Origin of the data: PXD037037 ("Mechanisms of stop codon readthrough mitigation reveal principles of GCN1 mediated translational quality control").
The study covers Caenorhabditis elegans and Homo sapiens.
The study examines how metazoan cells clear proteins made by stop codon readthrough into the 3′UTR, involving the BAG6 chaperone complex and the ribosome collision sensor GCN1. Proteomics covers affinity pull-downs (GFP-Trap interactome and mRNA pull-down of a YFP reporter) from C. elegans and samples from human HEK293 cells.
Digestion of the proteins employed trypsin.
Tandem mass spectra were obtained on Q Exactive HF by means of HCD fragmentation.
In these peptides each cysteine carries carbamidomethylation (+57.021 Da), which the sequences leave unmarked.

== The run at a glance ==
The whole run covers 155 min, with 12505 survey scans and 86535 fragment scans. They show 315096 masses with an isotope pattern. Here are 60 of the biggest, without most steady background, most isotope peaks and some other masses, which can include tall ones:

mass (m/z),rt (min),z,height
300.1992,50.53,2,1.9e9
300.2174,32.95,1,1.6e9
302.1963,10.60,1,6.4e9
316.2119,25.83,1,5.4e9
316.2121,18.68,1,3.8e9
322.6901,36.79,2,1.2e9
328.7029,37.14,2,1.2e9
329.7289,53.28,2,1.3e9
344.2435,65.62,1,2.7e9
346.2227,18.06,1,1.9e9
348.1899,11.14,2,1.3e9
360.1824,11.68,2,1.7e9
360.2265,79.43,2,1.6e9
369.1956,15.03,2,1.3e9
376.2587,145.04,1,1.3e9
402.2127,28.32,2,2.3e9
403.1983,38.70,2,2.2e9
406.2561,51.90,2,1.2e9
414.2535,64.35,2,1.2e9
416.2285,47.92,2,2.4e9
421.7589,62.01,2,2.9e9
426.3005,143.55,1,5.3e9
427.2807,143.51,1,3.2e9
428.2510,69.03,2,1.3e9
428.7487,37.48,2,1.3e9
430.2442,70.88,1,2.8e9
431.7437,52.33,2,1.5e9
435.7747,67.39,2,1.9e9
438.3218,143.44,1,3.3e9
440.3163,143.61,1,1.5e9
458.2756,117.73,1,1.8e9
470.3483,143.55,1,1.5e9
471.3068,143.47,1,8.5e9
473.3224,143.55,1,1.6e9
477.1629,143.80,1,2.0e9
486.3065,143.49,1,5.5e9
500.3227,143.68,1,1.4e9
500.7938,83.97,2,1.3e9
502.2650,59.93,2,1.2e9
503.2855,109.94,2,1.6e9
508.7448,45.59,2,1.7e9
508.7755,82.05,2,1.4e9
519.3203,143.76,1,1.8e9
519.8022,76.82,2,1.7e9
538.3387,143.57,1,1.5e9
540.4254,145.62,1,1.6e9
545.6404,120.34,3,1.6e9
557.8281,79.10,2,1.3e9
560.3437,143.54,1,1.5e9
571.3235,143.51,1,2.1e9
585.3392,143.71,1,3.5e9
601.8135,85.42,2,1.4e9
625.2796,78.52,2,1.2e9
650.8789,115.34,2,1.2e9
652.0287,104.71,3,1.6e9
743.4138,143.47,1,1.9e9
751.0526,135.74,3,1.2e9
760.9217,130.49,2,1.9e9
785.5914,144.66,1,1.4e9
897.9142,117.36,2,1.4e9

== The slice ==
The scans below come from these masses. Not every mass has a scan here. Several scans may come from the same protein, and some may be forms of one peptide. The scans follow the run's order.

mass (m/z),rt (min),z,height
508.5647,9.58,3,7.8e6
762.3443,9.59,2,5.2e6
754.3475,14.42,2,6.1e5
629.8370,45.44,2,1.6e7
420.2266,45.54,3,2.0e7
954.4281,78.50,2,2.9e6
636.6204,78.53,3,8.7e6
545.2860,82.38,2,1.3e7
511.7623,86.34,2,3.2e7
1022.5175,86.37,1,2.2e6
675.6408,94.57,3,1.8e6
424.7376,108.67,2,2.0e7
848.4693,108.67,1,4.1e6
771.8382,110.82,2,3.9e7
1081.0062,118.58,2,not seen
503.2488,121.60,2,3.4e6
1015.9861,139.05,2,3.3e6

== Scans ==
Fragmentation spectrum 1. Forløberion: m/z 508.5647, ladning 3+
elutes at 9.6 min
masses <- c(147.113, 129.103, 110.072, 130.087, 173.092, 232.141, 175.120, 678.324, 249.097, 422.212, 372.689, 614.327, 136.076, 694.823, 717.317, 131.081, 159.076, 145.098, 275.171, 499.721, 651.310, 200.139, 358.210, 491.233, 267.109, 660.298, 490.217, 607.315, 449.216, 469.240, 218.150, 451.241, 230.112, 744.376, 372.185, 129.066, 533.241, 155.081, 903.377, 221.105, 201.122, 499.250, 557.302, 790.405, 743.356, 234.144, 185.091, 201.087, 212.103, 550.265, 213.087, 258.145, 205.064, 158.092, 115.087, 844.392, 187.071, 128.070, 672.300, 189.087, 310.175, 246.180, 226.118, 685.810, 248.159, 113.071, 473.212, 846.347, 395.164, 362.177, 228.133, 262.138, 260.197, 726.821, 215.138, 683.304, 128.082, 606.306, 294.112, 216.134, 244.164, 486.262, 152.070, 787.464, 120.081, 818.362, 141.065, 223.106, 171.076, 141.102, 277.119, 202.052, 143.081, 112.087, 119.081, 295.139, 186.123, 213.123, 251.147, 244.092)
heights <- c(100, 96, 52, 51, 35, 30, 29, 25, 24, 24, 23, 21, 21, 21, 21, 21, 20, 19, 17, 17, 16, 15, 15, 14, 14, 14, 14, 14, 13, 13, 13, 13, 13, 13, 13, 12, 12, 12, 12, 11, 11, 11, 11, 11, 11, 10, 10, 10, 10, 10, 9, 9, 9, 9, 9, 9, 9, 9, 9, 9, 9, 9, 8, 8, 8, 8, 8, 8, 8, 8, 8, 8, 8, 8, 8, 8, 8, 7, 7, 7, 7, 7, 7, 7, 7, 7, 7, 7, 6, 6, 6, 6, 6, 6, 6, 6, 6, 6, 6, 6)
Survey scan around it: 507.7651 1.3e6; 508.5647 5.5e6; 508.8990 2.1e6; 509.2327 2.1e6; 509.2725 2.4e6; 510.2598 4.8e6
Top candidate: ASTREDGEGAQM[Oxidation]GAK 0.99
Fragment ions: 112.087 is immonium R-NH3, 129.103 is y1-H2O, 130.087 is y1-NH3, 131.081 is a2, 141.065 is b2-H2O, 147.113 is y1, 159.076 is b2, 200.139 is y2-H2O, 201.122 is y2-NH3, 218.150 is y2, 244.092 is internal GEG, 258.145 is y3-NH3, 275.171 is y3, 358.210 is y4-CH4SO, 422.212 is y4, 490.217 is y10++, 533.241 is y5-NH3, 550.265 is y5, 557.302 is y6-CH4SO, 614.327 is y7-CH4SO, 651.310 is y13-CH4SO++, 660.298 is b6, 678.324 is y7, 683.304 is y13++, 694.823 is y14-CH4SO++, 717.317 is b7, 726.821 is y14++, 818.362 is a8, 846.347 is b8, 903.377 is b9

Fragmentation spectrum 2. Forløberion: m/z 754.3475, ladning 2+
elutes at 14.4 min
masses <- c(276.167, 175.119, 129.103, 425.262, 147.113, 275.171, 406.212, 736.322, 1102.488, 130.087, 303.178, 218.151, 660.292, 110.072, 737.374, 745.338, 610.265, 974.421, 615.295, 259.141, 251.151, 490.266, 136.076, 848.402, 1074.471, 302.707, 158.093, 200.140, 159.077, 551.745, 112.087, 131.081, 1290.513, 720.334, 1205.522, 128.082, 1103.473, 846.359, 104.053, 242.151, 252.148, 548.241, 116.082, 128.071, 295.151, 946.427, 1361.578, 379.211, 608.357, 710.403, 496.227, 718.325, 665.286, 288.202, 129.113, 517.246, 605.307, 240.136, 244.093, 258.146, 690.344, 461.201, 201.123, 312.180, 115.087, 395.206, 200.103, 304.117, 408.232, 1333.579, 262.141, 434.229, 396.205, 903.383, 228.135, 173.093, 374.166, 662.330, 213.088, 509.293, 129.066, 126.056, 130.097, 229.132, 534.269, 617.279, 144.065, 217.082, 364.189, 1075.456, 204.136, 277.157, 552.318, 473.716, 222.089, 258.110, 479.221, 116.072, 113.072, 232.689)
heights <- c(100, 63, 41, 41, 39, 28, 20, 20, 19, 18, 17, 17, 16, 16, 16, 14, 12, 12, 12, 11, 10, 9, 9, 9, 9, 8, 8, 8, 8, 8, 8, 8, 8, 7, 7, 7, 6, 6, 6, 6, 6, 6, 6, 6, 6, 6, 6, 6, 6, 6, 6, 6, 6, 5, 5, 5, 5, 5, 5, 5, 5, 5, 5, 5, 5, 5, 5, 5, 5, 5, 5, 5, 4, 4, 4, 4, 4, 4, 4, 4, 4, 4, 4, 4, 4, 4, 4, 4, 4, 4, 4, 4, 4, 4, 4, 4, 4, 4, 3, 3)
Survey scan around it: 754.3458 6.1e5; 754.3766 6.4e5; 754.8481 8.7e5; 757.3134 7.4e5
Relative to scan 1, the neutral mass is about 15.99 Da lighter. Recurring here: that scan's b2, b6, b8, b9, y1, y2 and y3. Shifted by that mass: scan 1's y4 to 406.212, y5 to 534.269, y7 to 662.330.
Top candidate: ASTREDGEGAQMGAK 0.99
Fragment ions: 104.053 is immonium M, 112.087 is immonium R-NH3, 129.103 is y1-H2O, 129.113 is immonium R, 130.087 is y1-NH3, 131.081 is a2, 147.113 is y1, 159.077 is b2, 200.140 is y2-H2O, 201.123 is y2-NH3, 218.151 is y2, 244.093 is internal GEG, 258.110 is internal EGA, 258.146 is y3-NH3, 275.171 is y3, 406.212 is y4, 517.246 is y5-NH3, 534.269 is y5, 551.745 is b11++, 605.307 is y6, 660.292 is b6, 662.330 is y7, 745.338 is precursor-H2O++, 846.359 is b8, 848.402 is y9, 903.383 is b9, 946.427 is a10, 974.421 is b10, 1102.488 is b11, 1333.579 is a14, 1361.578 is b14

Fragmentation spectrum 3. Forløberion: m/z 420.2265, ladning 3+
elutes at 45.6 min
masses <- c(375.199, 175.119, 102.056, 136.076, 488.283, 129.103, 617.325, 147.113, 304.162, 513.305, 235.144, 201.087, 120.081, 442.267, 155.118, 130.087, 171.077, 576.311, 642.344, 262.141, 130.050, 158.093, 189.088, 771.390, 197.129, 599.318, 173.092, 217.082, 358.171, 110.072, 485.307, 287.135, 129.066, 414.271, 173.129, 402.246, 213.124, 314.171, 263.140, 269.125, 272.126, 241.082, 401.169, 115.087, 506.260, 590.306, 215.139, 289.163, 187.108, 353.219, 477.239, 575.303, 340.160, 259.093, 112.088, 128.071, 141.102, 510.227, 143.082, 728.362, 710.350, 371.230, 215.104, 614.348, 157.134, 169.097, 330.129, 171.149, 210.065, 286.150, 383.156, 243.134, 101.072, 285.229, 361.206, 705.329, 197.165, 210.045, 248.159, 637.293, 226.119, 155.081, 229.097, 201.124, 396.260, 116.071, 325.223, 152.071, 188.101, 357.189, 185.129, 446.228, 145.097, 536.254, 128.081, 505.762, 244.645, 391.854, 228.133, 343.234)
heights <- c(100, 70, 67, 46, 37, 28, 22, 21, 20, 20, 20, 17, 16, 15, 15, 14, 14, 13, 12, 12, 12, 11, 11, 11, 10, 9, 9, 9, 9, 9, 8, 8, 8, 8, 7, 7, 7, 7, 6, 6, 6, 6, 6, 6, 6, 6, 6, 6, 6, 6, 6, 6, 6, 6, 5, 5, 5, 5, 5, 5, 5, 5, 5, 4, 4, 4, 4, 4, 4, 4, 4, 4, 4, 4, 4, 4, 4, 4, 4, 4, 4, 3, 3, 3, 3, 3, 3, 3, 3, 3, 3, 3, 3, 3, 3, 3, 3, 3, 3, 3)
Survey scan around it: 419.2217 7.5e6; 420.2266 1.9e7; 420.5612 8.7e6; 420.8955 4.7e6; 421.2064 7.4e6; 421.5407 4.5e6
Top candidate: KIEAAEEIAER 0.99
Fragment ions: 102.056 is immonium E, 112.088 is immonium R-NH3, 158.093 is y1-NH3, 175.119 is y1, 188.101 is y3++, 213.124 is b4-NH3++, 244.645 is y4++, 272.126 is internal EAA, 286.150 is y2-H2O, 287.135 is y2-NH3, 304.162 is y2, 314.171 is internal IEA, 330.129 is internal AEE, 343.234 is a3, 353.219 is b3-H2O, 357.189 is y3-H2O, 358.171 is y3-NH3, 371.230 is b3, 375.199 is y3, 401.169 is internal EAAE, 414.271 is a4, 442.267 is b4, 485.307 is a5, 488.283 is y4, 513.305 is b5, 599.318 is y5-H2O, 614.348 is a6, 617.325 is y5, 642.344 is b6, 728.362 is y6-H2O, 771.390 is b7

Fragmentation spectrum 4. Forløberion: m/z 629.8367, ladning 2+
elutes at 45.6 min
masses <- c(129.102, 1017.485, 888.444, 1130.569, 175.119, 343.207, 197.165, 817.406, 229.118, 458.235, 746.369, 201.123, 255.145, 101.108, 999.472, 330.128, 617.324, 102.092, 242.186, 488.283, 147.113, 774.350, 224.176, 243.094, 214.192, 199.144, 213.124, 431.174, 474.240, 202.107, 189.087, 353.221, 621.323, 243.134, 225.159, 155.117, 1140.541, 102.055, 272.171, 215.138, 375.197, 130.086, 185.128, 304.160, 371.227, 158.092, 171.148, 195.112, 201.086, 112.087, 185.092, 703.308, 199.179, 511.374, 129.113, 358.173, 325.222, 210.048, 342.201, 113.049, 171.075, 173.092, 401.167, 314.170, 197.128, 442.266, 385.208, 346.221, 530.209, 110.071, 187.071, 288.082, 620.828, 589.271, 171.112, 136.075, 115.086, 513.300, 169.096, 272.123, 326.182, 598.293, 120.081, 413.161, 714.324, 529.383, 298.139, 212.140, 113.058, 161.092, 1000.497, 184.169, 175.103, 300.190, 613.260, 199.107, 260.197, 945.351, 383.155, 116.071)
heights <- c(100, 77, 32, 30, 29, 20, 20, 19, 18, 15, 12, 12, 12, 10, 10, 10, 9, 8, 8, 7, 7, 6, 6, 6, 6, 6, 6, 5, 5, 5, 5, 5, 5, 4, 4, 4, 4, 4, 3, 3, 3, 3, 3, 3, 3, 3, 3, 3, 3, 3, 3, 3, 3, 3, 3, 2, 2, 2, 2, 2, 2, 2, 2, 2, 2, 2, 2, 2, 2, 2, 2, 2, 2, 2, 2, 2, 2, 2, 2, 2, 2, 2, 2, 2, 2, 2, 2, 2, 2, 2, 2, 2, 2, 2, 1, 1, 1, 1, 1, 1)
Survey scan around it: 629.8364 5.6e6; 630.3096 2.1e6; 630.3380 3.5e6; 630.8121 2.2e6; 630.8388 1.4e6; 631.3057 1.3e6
The same neutral mass as scan 3, in a different charge state and at about the same time. Shared peaks include scan 3's b3, b4, b5, y1, y2, y3, y4 and y5.
Top candidate: KIEAAEEIAER 0.99
Fragment ions: 101.108 is a1, 102.055 is immonium E, 112.087 is immonium R-NH3, 129.113 is immonium R, 158.092 is y1-NH3, 173.092 is internal EA-CO, 175.119 is y1, 185.128 is internal IA, 201.086 is internal EA, 214.192 is a2, 215.138 is internal IE-CO, 224.176 is b2-H2O, 225.159 is b2-NH3, 242.186 is b2, 243.134 is internal IE, 272.123 is internal EAA, 304.160 is y2, 314.170 is internal IEA, 330.128 is internal AEE, 353.221 is b3-H2O, 358.173 is y3-NH3, 371.227 is b3, 375.197 is y3, 385.208 is internal IEAA, 401.167 is internal EAAE, 442.266 is b4, 488.283 is y4, 513.300 is b5, 617.324 is y5, 620.828 is precursor-H2O++, 621.323 is precursor-NH3++, 746.369 is y6, 817.406 is y7, 888.444 is y8, 999.472 is y9-H2O, 1017.485 is y9, 1130.569 is y10

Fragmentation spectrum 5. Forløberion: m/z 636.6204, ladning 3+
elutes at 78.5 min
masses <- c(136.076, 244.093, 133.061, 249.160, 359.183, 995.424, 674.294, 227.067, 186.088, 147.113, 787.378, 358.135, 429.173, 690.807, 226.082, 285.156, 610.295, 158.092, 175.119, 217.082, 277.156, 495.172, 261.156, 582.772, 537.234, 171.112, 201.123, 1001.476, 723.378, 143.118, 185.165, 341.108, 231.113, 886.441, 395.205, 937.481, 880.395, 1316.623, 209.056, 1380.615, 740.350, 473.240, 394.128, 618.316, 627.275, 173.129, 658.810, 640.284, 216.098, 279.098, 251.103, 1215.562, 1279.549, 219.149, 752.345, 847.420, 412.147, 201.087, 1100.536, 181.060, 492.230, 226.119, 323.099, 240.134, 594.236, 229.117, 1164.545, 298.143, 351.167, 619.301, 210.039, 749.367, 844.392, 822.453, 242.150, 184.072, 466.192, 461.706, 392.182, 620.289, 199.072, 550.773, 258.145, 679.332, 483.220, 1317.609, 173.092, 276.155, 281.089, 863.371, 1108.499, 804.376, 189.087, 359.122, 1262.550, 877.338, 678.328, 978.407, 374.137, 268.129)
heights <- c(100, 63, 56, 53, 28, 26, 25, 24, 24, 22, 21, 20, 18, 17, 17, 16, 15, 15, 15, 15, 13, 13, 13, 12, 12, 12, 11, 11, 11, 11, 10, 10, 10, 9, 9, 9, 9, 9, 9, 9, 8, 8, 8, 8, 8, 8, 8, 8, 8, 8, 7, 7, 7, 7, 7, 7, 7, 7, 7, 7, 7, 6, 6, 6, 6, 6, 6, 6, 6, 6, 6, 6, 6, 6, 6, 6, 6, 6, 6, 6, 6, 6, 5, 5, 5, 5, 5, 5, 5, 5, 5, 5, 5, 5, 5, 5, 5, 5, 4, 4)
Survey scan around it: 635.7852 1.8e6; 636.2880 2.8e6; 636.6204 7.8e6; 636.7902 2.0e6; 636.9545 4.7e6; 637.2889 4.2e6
Top candidate: DQNAVTDYDVLHM[Oxidation]ENK 0.99
Fragment ions: 136.076 is immonium Y, 147.113 is y1, 216.098 is a2, 226.082 is b2-H2O, 227.067 is b2-NH3, 244.093 is b2, 261.156 is y2, 285.156 is internal NAV, 341.108 is b3-NH3, 358.135 is b3, 394.128 is internal DYD, 412.147 is b4-NH3, 429.173 is b4, 492.230 is y8-H2O++, 495.172 is internal TDYD, 537.234 is y4, 550.773 is y9-CH4SO++, 582.772 is y9++, 610.295 is y5-CH4SO, 640.284 is y10++, 658.810 is y11-CH4SO++, 674.294 is y5, 690.807 is y11++, 723.378 is y6-CH4SO, 740.350 is y12++, 787.378 is y6, 822.453 is y7-CH4SO, 886.441 is y7, 1001.476 is y8, 1100.536 is y9-CH4SO, 1164.545 is y9, 1215.562 is y10-CH4SO, 1262.550 is y10-NH3, 1279.549 is y10, 1380.615 is y11

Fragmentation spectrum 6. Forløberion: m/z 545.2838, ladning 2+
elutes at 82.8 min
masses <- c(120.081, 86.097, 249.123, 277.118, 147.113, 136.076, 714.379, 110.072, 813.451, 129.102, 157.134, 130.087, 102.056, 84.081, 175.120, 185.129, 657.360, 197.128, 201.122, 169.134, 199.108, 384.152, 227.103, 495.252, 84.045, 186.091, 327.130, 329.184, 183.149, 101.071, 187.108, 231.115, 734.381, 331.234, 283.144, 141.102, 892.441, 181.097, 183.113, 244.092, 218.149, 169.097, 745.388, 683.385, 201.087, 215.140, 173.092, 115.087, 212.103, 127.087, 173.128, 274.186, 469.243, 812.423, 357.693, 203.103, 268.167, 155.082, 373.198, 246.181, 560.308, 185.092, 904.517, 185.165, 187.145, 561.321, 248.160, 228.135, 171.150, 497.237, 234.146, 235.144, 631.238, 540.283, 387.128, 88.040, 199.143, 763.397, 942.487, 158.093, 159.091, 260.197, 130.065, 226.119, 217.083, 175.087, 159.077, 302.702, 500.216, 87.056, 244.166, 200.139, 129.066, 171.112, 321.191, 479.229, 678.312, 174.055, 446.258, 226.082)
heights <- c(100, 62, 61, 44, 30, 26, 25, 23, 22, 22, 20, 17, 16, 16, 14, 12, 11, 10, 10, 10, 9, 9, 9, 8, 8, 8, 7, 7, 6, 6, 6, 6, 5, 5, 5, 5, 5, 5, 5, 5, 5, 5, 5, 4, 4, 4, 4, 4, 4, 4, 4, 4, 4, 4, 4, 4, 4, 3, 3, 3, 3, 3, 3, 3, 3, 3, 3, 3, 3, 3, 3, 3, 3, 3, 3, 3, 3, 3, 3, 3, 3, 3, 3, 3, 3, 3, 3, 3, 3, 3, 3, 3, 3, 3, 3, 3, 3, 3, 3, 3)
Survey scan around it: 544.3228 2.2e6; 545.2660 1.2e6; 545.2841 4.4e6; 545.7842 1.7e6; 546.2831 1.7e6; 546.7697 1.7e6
Top candidate: FEVGPNDLAK 0.99
Fragment ions: 84.045 is immonium E-H2O, 84.081 is immonium K-NH3, 86.097 is immonium L/I, 87.056 is immonium N, 88.040 is immonium D, 102.056 is immonium E, 120.081 is immonium F, 127.087 is internal GP-CO, 129.102 is y1-H2O, 130.087 is y1-NH3, 147.113 is y1, 155.082 is internal GP, 157.134 is internal LA-CO, 185.129 is internal LA, 200.139 is y2-H2O, 201.122 is y2-NH3, 212.103 is internal PN, 218.149 is y2, 249.123 is a2, 277.118 is b2, 327.130 is internal PND, 329.184 is y6++, 331.234 is y3, 357.693 is y7++, 384.152 is internal GPND, 446.258 is y4, 560.308 is y5, 657.360 is y6, 714.379 is y7, 813.451 is y8, 942.487 is y9

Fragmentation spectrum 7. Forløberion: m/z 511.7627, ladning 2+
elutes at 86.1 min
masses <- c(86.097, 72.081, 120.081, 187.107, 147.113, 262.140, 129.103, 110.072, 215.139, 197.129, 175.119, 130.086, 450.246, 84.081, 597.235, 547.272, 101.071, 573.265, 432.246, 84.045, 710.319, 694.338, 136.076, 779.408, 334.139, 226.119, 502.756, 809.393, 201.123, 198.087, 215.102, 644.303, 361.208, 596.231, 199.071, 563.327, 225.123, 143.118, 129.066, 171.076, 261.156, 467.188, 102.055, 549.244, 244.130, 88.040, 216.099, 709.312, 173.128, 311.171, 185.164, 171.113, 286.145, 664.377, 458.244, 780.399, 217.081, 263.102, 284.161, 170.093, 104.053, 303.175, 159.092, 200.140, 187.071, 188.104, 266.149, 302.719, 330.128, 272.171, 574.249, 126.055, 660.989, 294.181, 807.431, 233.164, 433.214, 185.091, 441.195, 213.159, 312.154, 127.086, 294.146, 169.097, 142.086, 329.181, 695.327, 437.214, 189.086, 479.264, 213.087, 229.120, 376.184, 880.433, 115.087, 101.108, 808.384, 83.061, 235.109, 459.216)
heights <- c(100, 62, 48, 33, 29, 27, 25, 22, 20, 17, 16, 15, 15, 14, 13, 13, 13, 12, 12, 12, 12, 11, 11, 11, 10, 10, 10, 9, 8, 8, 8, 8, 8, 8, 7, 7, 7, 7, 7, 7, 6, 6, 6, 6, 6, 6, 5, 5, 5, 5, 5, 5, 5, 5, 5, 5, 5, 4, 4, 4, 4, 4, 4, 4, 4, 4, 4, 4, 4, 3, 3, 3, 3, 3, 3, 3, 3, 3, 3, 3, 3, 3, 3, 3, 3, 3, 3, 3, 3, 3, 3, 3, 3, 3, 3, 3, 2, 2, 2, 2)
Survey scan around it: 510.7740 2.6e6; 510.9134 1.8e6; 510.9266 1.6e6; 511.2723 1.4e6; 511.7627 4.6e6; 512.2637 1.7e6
Top candidate: QSLFDAVDK 0.99
Fragment ions: 72.081 is immonium V, 84.045 is immonium Q-NH3, 84.081 is immonium K-NH3, 86.097 is immonium L/I, 88.040 is immonium D, 101.071 is a1, 101.108 is immonium K, 120.081 is immonium F, 129.103 is y1-H2O, 130.086 is y1-NH3, 143.118 is internal AV-CO, 147.113 is y1, 171.113 is internal AV, 173.128 is internal SL-CO, 187.071 is internal DA, 187.107 is internal VD-CO, 188.104 is a2, 198.087 is b2-H2O, 199.071 is b2-NH3, 201.123 is internal SL, 215.102 is internal VD, 216.099 is b2, 235.109 is internal FD-CO, 244.130 is y2-H2O, 262.140 is y2, 263.102 is internal FD, 311.171 is b3-H2O, 312.154 is b3-NH3, 329.181 is b3, 334.139 is internal FDA, 361.208 is y3, 376.184 is internal LFD, 432.246 is y4, 458.244 is b4-H2O, 502.756 is precursor-H2O++, 547.272 is y5, 573.265 is b5-H2O, 574.249 is b5-NH3, 644.303 is b6-H2O, 694.338 is y6, 807.431 is y7

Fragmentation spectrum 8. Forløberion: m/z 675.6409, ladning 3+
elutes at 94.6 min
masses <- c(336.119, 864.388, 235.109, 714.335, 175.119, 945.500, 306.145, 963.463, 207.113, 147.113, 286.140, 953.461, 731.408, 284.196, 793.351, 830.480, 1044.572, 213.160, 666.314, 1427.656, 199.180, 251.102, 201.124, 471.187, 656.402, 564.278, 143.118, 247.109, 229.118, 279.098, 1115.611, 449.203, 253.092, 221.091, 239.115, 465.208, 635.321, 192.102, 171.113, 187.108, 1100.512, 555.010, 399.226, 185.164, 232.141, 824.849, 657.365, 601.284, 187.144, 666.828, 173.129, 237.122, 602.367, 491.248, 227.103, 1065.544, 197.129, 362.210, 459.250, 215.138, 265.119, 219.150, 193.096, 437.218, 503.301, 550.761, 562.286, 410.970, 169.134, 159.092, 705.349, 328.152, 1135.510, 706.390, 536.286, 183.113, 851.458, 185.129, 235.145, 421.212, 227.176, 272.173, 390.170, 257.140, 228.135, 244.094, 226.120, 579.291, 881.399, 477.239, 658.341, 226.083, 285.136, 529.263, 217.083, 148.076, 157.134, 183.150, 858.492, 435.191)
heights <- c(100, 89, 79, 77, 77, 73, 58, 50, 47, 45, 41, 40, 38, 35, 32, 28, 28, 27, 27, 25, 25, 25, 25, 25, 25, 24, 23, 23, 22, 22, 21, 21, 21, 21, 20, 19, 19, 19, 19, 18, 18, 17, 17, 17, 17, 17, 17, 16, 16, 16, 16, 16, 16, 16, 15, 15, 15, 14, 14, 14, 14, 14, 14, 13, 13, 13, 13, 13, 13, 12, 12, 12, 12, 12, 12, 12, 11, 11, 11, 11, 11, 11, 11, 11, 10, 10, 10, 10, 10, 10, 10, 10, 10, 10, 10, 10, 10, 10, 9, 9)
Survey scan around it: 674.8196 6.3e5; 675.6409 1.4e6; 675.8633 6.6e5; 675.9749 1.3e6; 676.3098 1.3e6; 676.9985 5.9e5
Top candidate: not identified

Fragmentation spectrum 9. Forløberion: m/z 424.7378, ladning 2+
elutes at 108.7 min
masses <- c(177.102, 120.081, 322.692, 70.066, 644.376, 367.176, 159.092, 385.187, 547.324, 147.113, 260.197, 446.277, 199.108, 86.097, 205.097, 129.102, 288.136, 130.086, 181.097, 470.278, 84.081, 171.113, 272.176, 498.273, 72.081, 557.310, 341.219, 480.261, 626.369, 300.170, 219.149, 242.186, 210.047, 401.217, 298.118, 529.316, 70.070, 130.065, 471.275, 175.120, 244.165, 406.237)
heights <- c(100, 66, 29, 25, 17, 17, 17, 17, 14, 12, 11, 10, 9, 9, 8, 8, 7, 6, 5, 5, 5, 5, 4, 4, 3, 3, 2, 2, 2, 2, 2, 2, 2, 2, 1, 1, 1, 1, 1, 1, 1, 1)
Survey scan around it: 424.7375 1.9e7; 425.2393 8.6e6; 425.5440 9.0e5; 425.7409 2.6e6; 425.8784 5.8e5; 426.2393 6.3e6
Top candidate: GFPTWLK 0.99
Fragment ions: 70.066 is immonium P, 84.081 is immonium K-NH3, 86.097 is immonium L/I, 120.081 is immonium F, 129.102 is y1-H2O, 130.086 is y1-NH3, 147.113 is y1, 159.092 is immonium W, 171.113 is internal PT-CO, 177.102 is a2, 181.097 is internal PT-H2O, 199.108 is internal PT, 205.097 is b2, 242.186 is y2-H2O, 260.197 is y2, 272.176 is internal WL-CO, 288.136 is internal TW, 300.170 is internal WL, 322.692 is y5++, 385.187 is b4-H2O, 401.217 is internal TWL, 446.277 is y3, 498.273 is internal PTWL, 529.316 is y4-H2O, 547.324 is y4, 626.369 is y5-H2O, 644.376 is y5

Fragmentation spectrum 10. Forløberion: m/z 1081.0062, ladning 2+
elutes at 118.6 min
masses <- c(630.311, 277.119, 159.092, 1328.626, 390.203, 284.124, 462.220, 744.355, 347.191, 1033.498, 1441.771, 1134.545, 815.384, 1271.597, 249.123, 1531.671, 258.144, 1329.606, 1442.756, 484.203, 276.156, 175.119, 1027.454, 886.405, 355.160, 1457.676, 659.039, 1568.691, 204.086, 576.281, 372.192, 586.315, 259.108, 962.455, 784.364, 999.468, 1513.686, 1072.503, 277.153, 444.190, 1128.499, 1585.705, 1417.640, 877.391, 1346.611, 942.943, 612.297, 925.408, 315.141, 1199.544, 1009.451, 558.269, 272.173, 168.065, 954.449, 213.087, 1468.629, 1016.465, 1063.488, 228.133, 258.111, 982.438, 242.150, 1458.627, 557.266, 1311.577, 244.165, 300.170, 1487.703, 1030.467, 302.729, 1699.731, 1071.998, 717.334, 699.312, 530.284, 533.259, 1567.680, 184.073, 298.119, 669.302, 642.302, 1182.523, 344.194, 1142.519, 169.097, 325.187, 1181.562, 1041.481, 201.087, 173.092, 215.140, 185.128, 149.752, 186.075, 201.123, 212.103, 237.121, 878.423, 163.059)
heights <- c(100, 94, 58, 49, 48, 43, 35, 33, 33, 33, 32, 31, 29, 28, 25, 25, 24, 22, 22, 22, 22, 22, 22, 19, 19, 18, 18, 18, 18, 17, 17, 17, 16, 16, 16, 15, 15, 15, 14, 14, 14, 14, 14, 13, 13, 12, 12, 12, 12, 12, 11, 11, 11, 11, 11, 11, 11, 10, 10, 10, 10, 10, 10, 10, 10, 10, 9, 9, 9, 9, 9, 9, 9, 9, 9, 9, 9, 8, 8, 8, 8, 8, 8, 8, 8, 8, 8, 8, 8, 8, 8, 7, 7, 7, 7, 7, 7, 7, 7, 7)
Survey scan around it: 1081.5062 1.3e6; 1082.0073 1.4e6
Top candidate: EFLWQEGHTAFANPADAEK 0.99
Fragment ions: 159.092 is immonium W, 169.097 is internal PA, 173.092 is internal TA, 201.087 is internal AE, 212.103 is internal NP, 249.123 is a2, 258.111 is internal QE, 258.144 is y2-H2O, 259.108 is b2-H2O, 276.156 is y2, 277.119 is b2, 284.124 is internal PAD, 300.170 is internal LW, 347.191 is y3, 355.160 is internal PADA, 372.192 is b3-H2O, 390.203 is b3, 444.190 is internal WQE, 462.220 is y4, 484.203 is internal PADAE, 533.259 is y5, 558.269 is b4-H2O, 576.281 is b4, 612.297 is y6-H2O, 630.311 is y6, 744.355 is y7, 784.364 is y15-H2O++, 815.384 is y8, 877.391 is y16-H2O++, 886.405 is y16++, 942.943 is y17++, 962.455 is y9, 999.468 is a8, 1009.451 is b8-H2O, 1016.465 is y18++, 1027.454 is b8, 1033.498 is y10, 1071.998 is precursor-H2O++, 1072.503 is precursor-NH3++, 1128.499 is b9, 1134.545 is y11, 1182.523 is b10-NH3, 1199.544 is b10, 1271.597 is y12, 1311.577 is y13-NH3, 1328.626 is y13, 1329.606 is b11-NH3, 1346.611 is b11, 1417.640 is b12, 1457.676 is y14, 1513.686 is b13-H2O, 1531.671 is b13, 1568.691 is y15-NH3, 1585.705 is y15

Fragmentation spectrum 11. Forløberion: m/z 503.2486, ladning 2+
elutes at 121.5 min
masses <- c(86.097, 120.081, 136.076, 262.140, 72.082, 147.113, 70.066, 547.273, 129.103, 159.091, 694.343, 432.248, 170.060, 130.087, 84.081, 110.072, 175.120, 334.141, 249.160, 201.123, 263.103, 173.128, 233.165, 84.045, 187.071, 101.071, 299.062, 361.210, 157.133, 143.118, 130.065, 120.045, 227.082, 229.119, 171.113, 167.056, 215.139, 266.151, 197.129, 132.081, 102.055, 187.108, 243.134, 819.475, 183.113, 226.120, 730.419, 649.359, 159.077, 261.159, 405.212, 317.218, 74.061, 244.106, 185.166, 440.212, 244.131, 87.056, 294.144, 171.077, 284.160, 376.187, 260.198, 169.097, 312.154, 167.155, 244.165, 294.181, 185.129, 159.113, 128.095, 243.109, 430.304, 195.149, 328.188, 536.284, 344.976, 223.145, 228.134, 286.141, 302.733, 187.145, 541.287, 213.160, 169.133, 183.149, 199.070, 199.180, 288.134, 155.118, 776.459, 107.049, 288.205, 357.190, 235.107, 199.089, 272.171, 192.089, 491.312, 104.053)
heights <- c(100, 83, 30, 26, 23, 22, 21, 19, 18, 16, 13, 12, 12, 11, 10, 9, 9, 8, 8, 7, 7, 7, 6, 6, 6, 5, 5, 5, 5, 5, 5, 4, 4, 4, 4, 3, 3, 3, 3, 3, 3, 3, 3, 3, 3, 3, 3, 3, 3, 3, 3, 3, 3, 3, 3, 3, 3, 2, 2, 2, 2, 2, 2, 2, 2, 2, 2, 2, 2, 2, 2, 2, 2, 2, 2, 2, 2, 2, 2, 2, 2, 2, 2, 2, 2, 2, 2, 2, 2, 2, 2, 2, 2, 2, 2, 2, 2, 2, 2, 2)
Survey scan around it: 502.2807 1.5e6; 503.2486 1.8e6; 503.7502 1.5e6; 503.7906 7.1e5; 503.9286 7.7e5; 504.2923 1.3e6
Against scan 7, the neutral mass is about 17.03 Da lighter. Recurring here: that scan's y1, y2, y3, y4, y5 and y6. Moved by the same mass: that scan's b2 to 199.070, b3 to 312.154.
Top candidate: [Gln->pyro-Glu]-QSLFDAVDK 0.99
Fragment ions: 72.082 is immonium V, 84.045 is a1, 84.081 is immonium K-NH3, 86.097 is immonium L/I, 101.071 is immonium Q, 120.081 is immonium F, 129.103 is y1-H2O, 130.087 is y1-NH3, 143.118 is internal AV-CO, 147.113 is y1, 159.077 is internal DA-CO, 171.077 is a2, 171.113 is internal AV, 173.128 is internal SL-CO, 183.113 is internal SL-H2O, 187.071 is internal DA, 199.070 is b2, 201.123 is internal SL, 233.165 is internal LF-CO, 235.107 is internal FD-CO, 244.131 is y2-H2O, 261.159 is internal LF, 262.140 is y2, 263.103 is internal FD, 284.160 is a3, 286.141 is internal DAV, 294.144 is b3-H2O, 312.154 is b3, 334.141 is internal FDA, 361.210 is y3, 376.187 is internal LFD, 432.248 is y4, 547.273 is y5, 694.343 is y6

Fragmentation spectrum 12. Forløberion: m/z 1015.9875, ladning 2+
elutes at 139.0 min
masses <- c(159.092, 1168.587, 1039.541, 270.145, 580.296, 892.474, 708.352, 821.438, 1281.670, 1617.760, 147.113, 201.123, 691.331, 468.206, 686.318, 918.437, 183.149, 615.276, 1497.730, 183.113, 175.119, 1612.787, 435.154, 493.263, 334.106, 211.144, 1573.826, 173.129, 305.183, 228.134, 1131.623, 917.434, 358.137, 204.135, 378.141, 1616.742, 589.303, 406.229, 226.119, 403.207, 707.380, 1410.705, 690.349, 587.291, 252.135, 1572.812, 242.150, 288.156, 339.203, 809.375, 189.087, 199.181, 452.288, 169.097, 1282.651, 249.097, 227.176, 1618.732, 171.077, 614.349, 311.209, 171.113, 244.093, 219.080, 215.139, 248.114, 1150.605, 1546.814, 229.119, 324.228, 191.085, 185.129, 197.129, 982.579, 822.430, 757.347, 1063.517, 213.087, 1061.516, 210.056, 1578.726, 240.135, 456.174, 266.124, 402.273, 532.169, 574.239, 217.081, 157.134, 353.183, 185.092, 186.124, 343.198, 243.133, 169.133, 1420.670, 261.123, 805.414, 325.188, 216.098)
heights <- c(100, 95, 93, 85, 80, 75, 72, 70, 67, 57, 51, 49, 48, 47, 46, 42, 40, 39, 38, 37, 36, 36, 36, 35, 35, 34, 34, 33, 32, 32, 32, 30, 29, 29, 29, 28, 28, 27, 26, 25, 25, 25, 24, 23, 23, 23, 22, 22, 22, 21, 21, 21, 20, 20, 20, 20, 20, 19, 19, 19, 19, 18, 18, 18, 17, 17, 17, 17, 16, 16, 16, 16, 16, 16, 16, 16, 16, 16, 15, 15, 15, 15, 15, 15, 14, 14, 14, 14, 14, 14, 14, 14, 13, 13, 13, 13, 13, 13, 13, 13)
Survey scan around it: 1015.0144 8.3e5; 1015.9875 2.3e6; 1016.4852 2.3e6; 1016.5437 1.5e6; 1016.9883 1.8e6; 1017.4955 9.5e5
Top candidate: VTSMDSELEFAIQSSTTGK 0.99
Fragment ions: 147.113 is y1, 173.129 is a2, 183.113 is b2-H2O, 186.124 is y2-H2O, 201.123 is b2, 204.135 is y2, 270.145 is b3-H2O, 288.156 is b3, 305.183 is y3, 334.106 is internal SMD, 406.229 is y4, 435.154 is internal TSMD, 493.263 is y5, 580.296 is y6, 690.349 is y7-H2O, 691.331 is y7-NH3, 708.352 is y7, 821.438 is y8, 892.474 is y9, 1039.541 is y10, 1168.587 is y11, 1281.670 is y12, 1410.705 is y13, 1612.787 is y15

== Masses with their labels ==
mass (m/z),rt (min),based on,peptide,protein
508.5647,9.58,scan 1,ASTREDGEGAQM[Oxidation]GAK,pars-1
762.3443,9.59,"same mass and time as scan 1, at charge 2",ASTREDGEGAQM[Oxidation]GAK,pars-1
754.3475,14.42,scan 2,ASTREDGEGAQMGAK,pars-1
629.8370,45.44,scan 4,KIEAAEEIAER,phb-1
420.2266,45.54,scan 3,KIEAAEEIAER,phb-1
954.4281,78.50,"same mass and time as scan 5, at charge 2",DQNAVTDYDVLHM[Oxidation]ENK,erm-1
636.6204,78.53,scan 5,DQNAVTDYDVLHM[Oxidation]ENK,erm-1
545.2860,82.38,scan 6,FEVGPNDLAK,pars-1
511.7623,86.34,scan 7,QSLFDAVDK,pars-1
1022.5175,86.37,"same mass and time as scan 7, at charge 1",QSLFDAVDK,pars-1
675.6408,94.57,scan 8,not assigned,-
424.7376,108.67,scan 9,GFPTWLK,erm-1
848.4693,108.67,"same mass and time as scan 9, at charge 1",GFPTWLK,erm-1
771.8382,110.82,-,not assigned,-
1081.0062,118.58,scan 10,EFLWQEGHTAFANPADAEK,pars-1
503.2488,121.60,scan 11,[Gln->pyro-Glu]-QSLFDAVDK,pars-1
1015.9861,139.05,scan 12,VTSMDSELEFAIQSSTTGK,erm-1

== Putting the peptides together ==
- Scans 1, 2, 6, 7, 10 and 11: 4 peptides of proline--tRNA ligase (pars-1, Q22620). These scans cover residues 241-259, 392-400, 438-447 and 531-545 of its 581 residues.
- Scans 5, 9 and 12: 3 peptides of Moesin/ezrin/radixin homolog 1 (erm-1, G5EGU8). These scans cover residues 10-28, 55-61 and 523-538 of its 566 residues.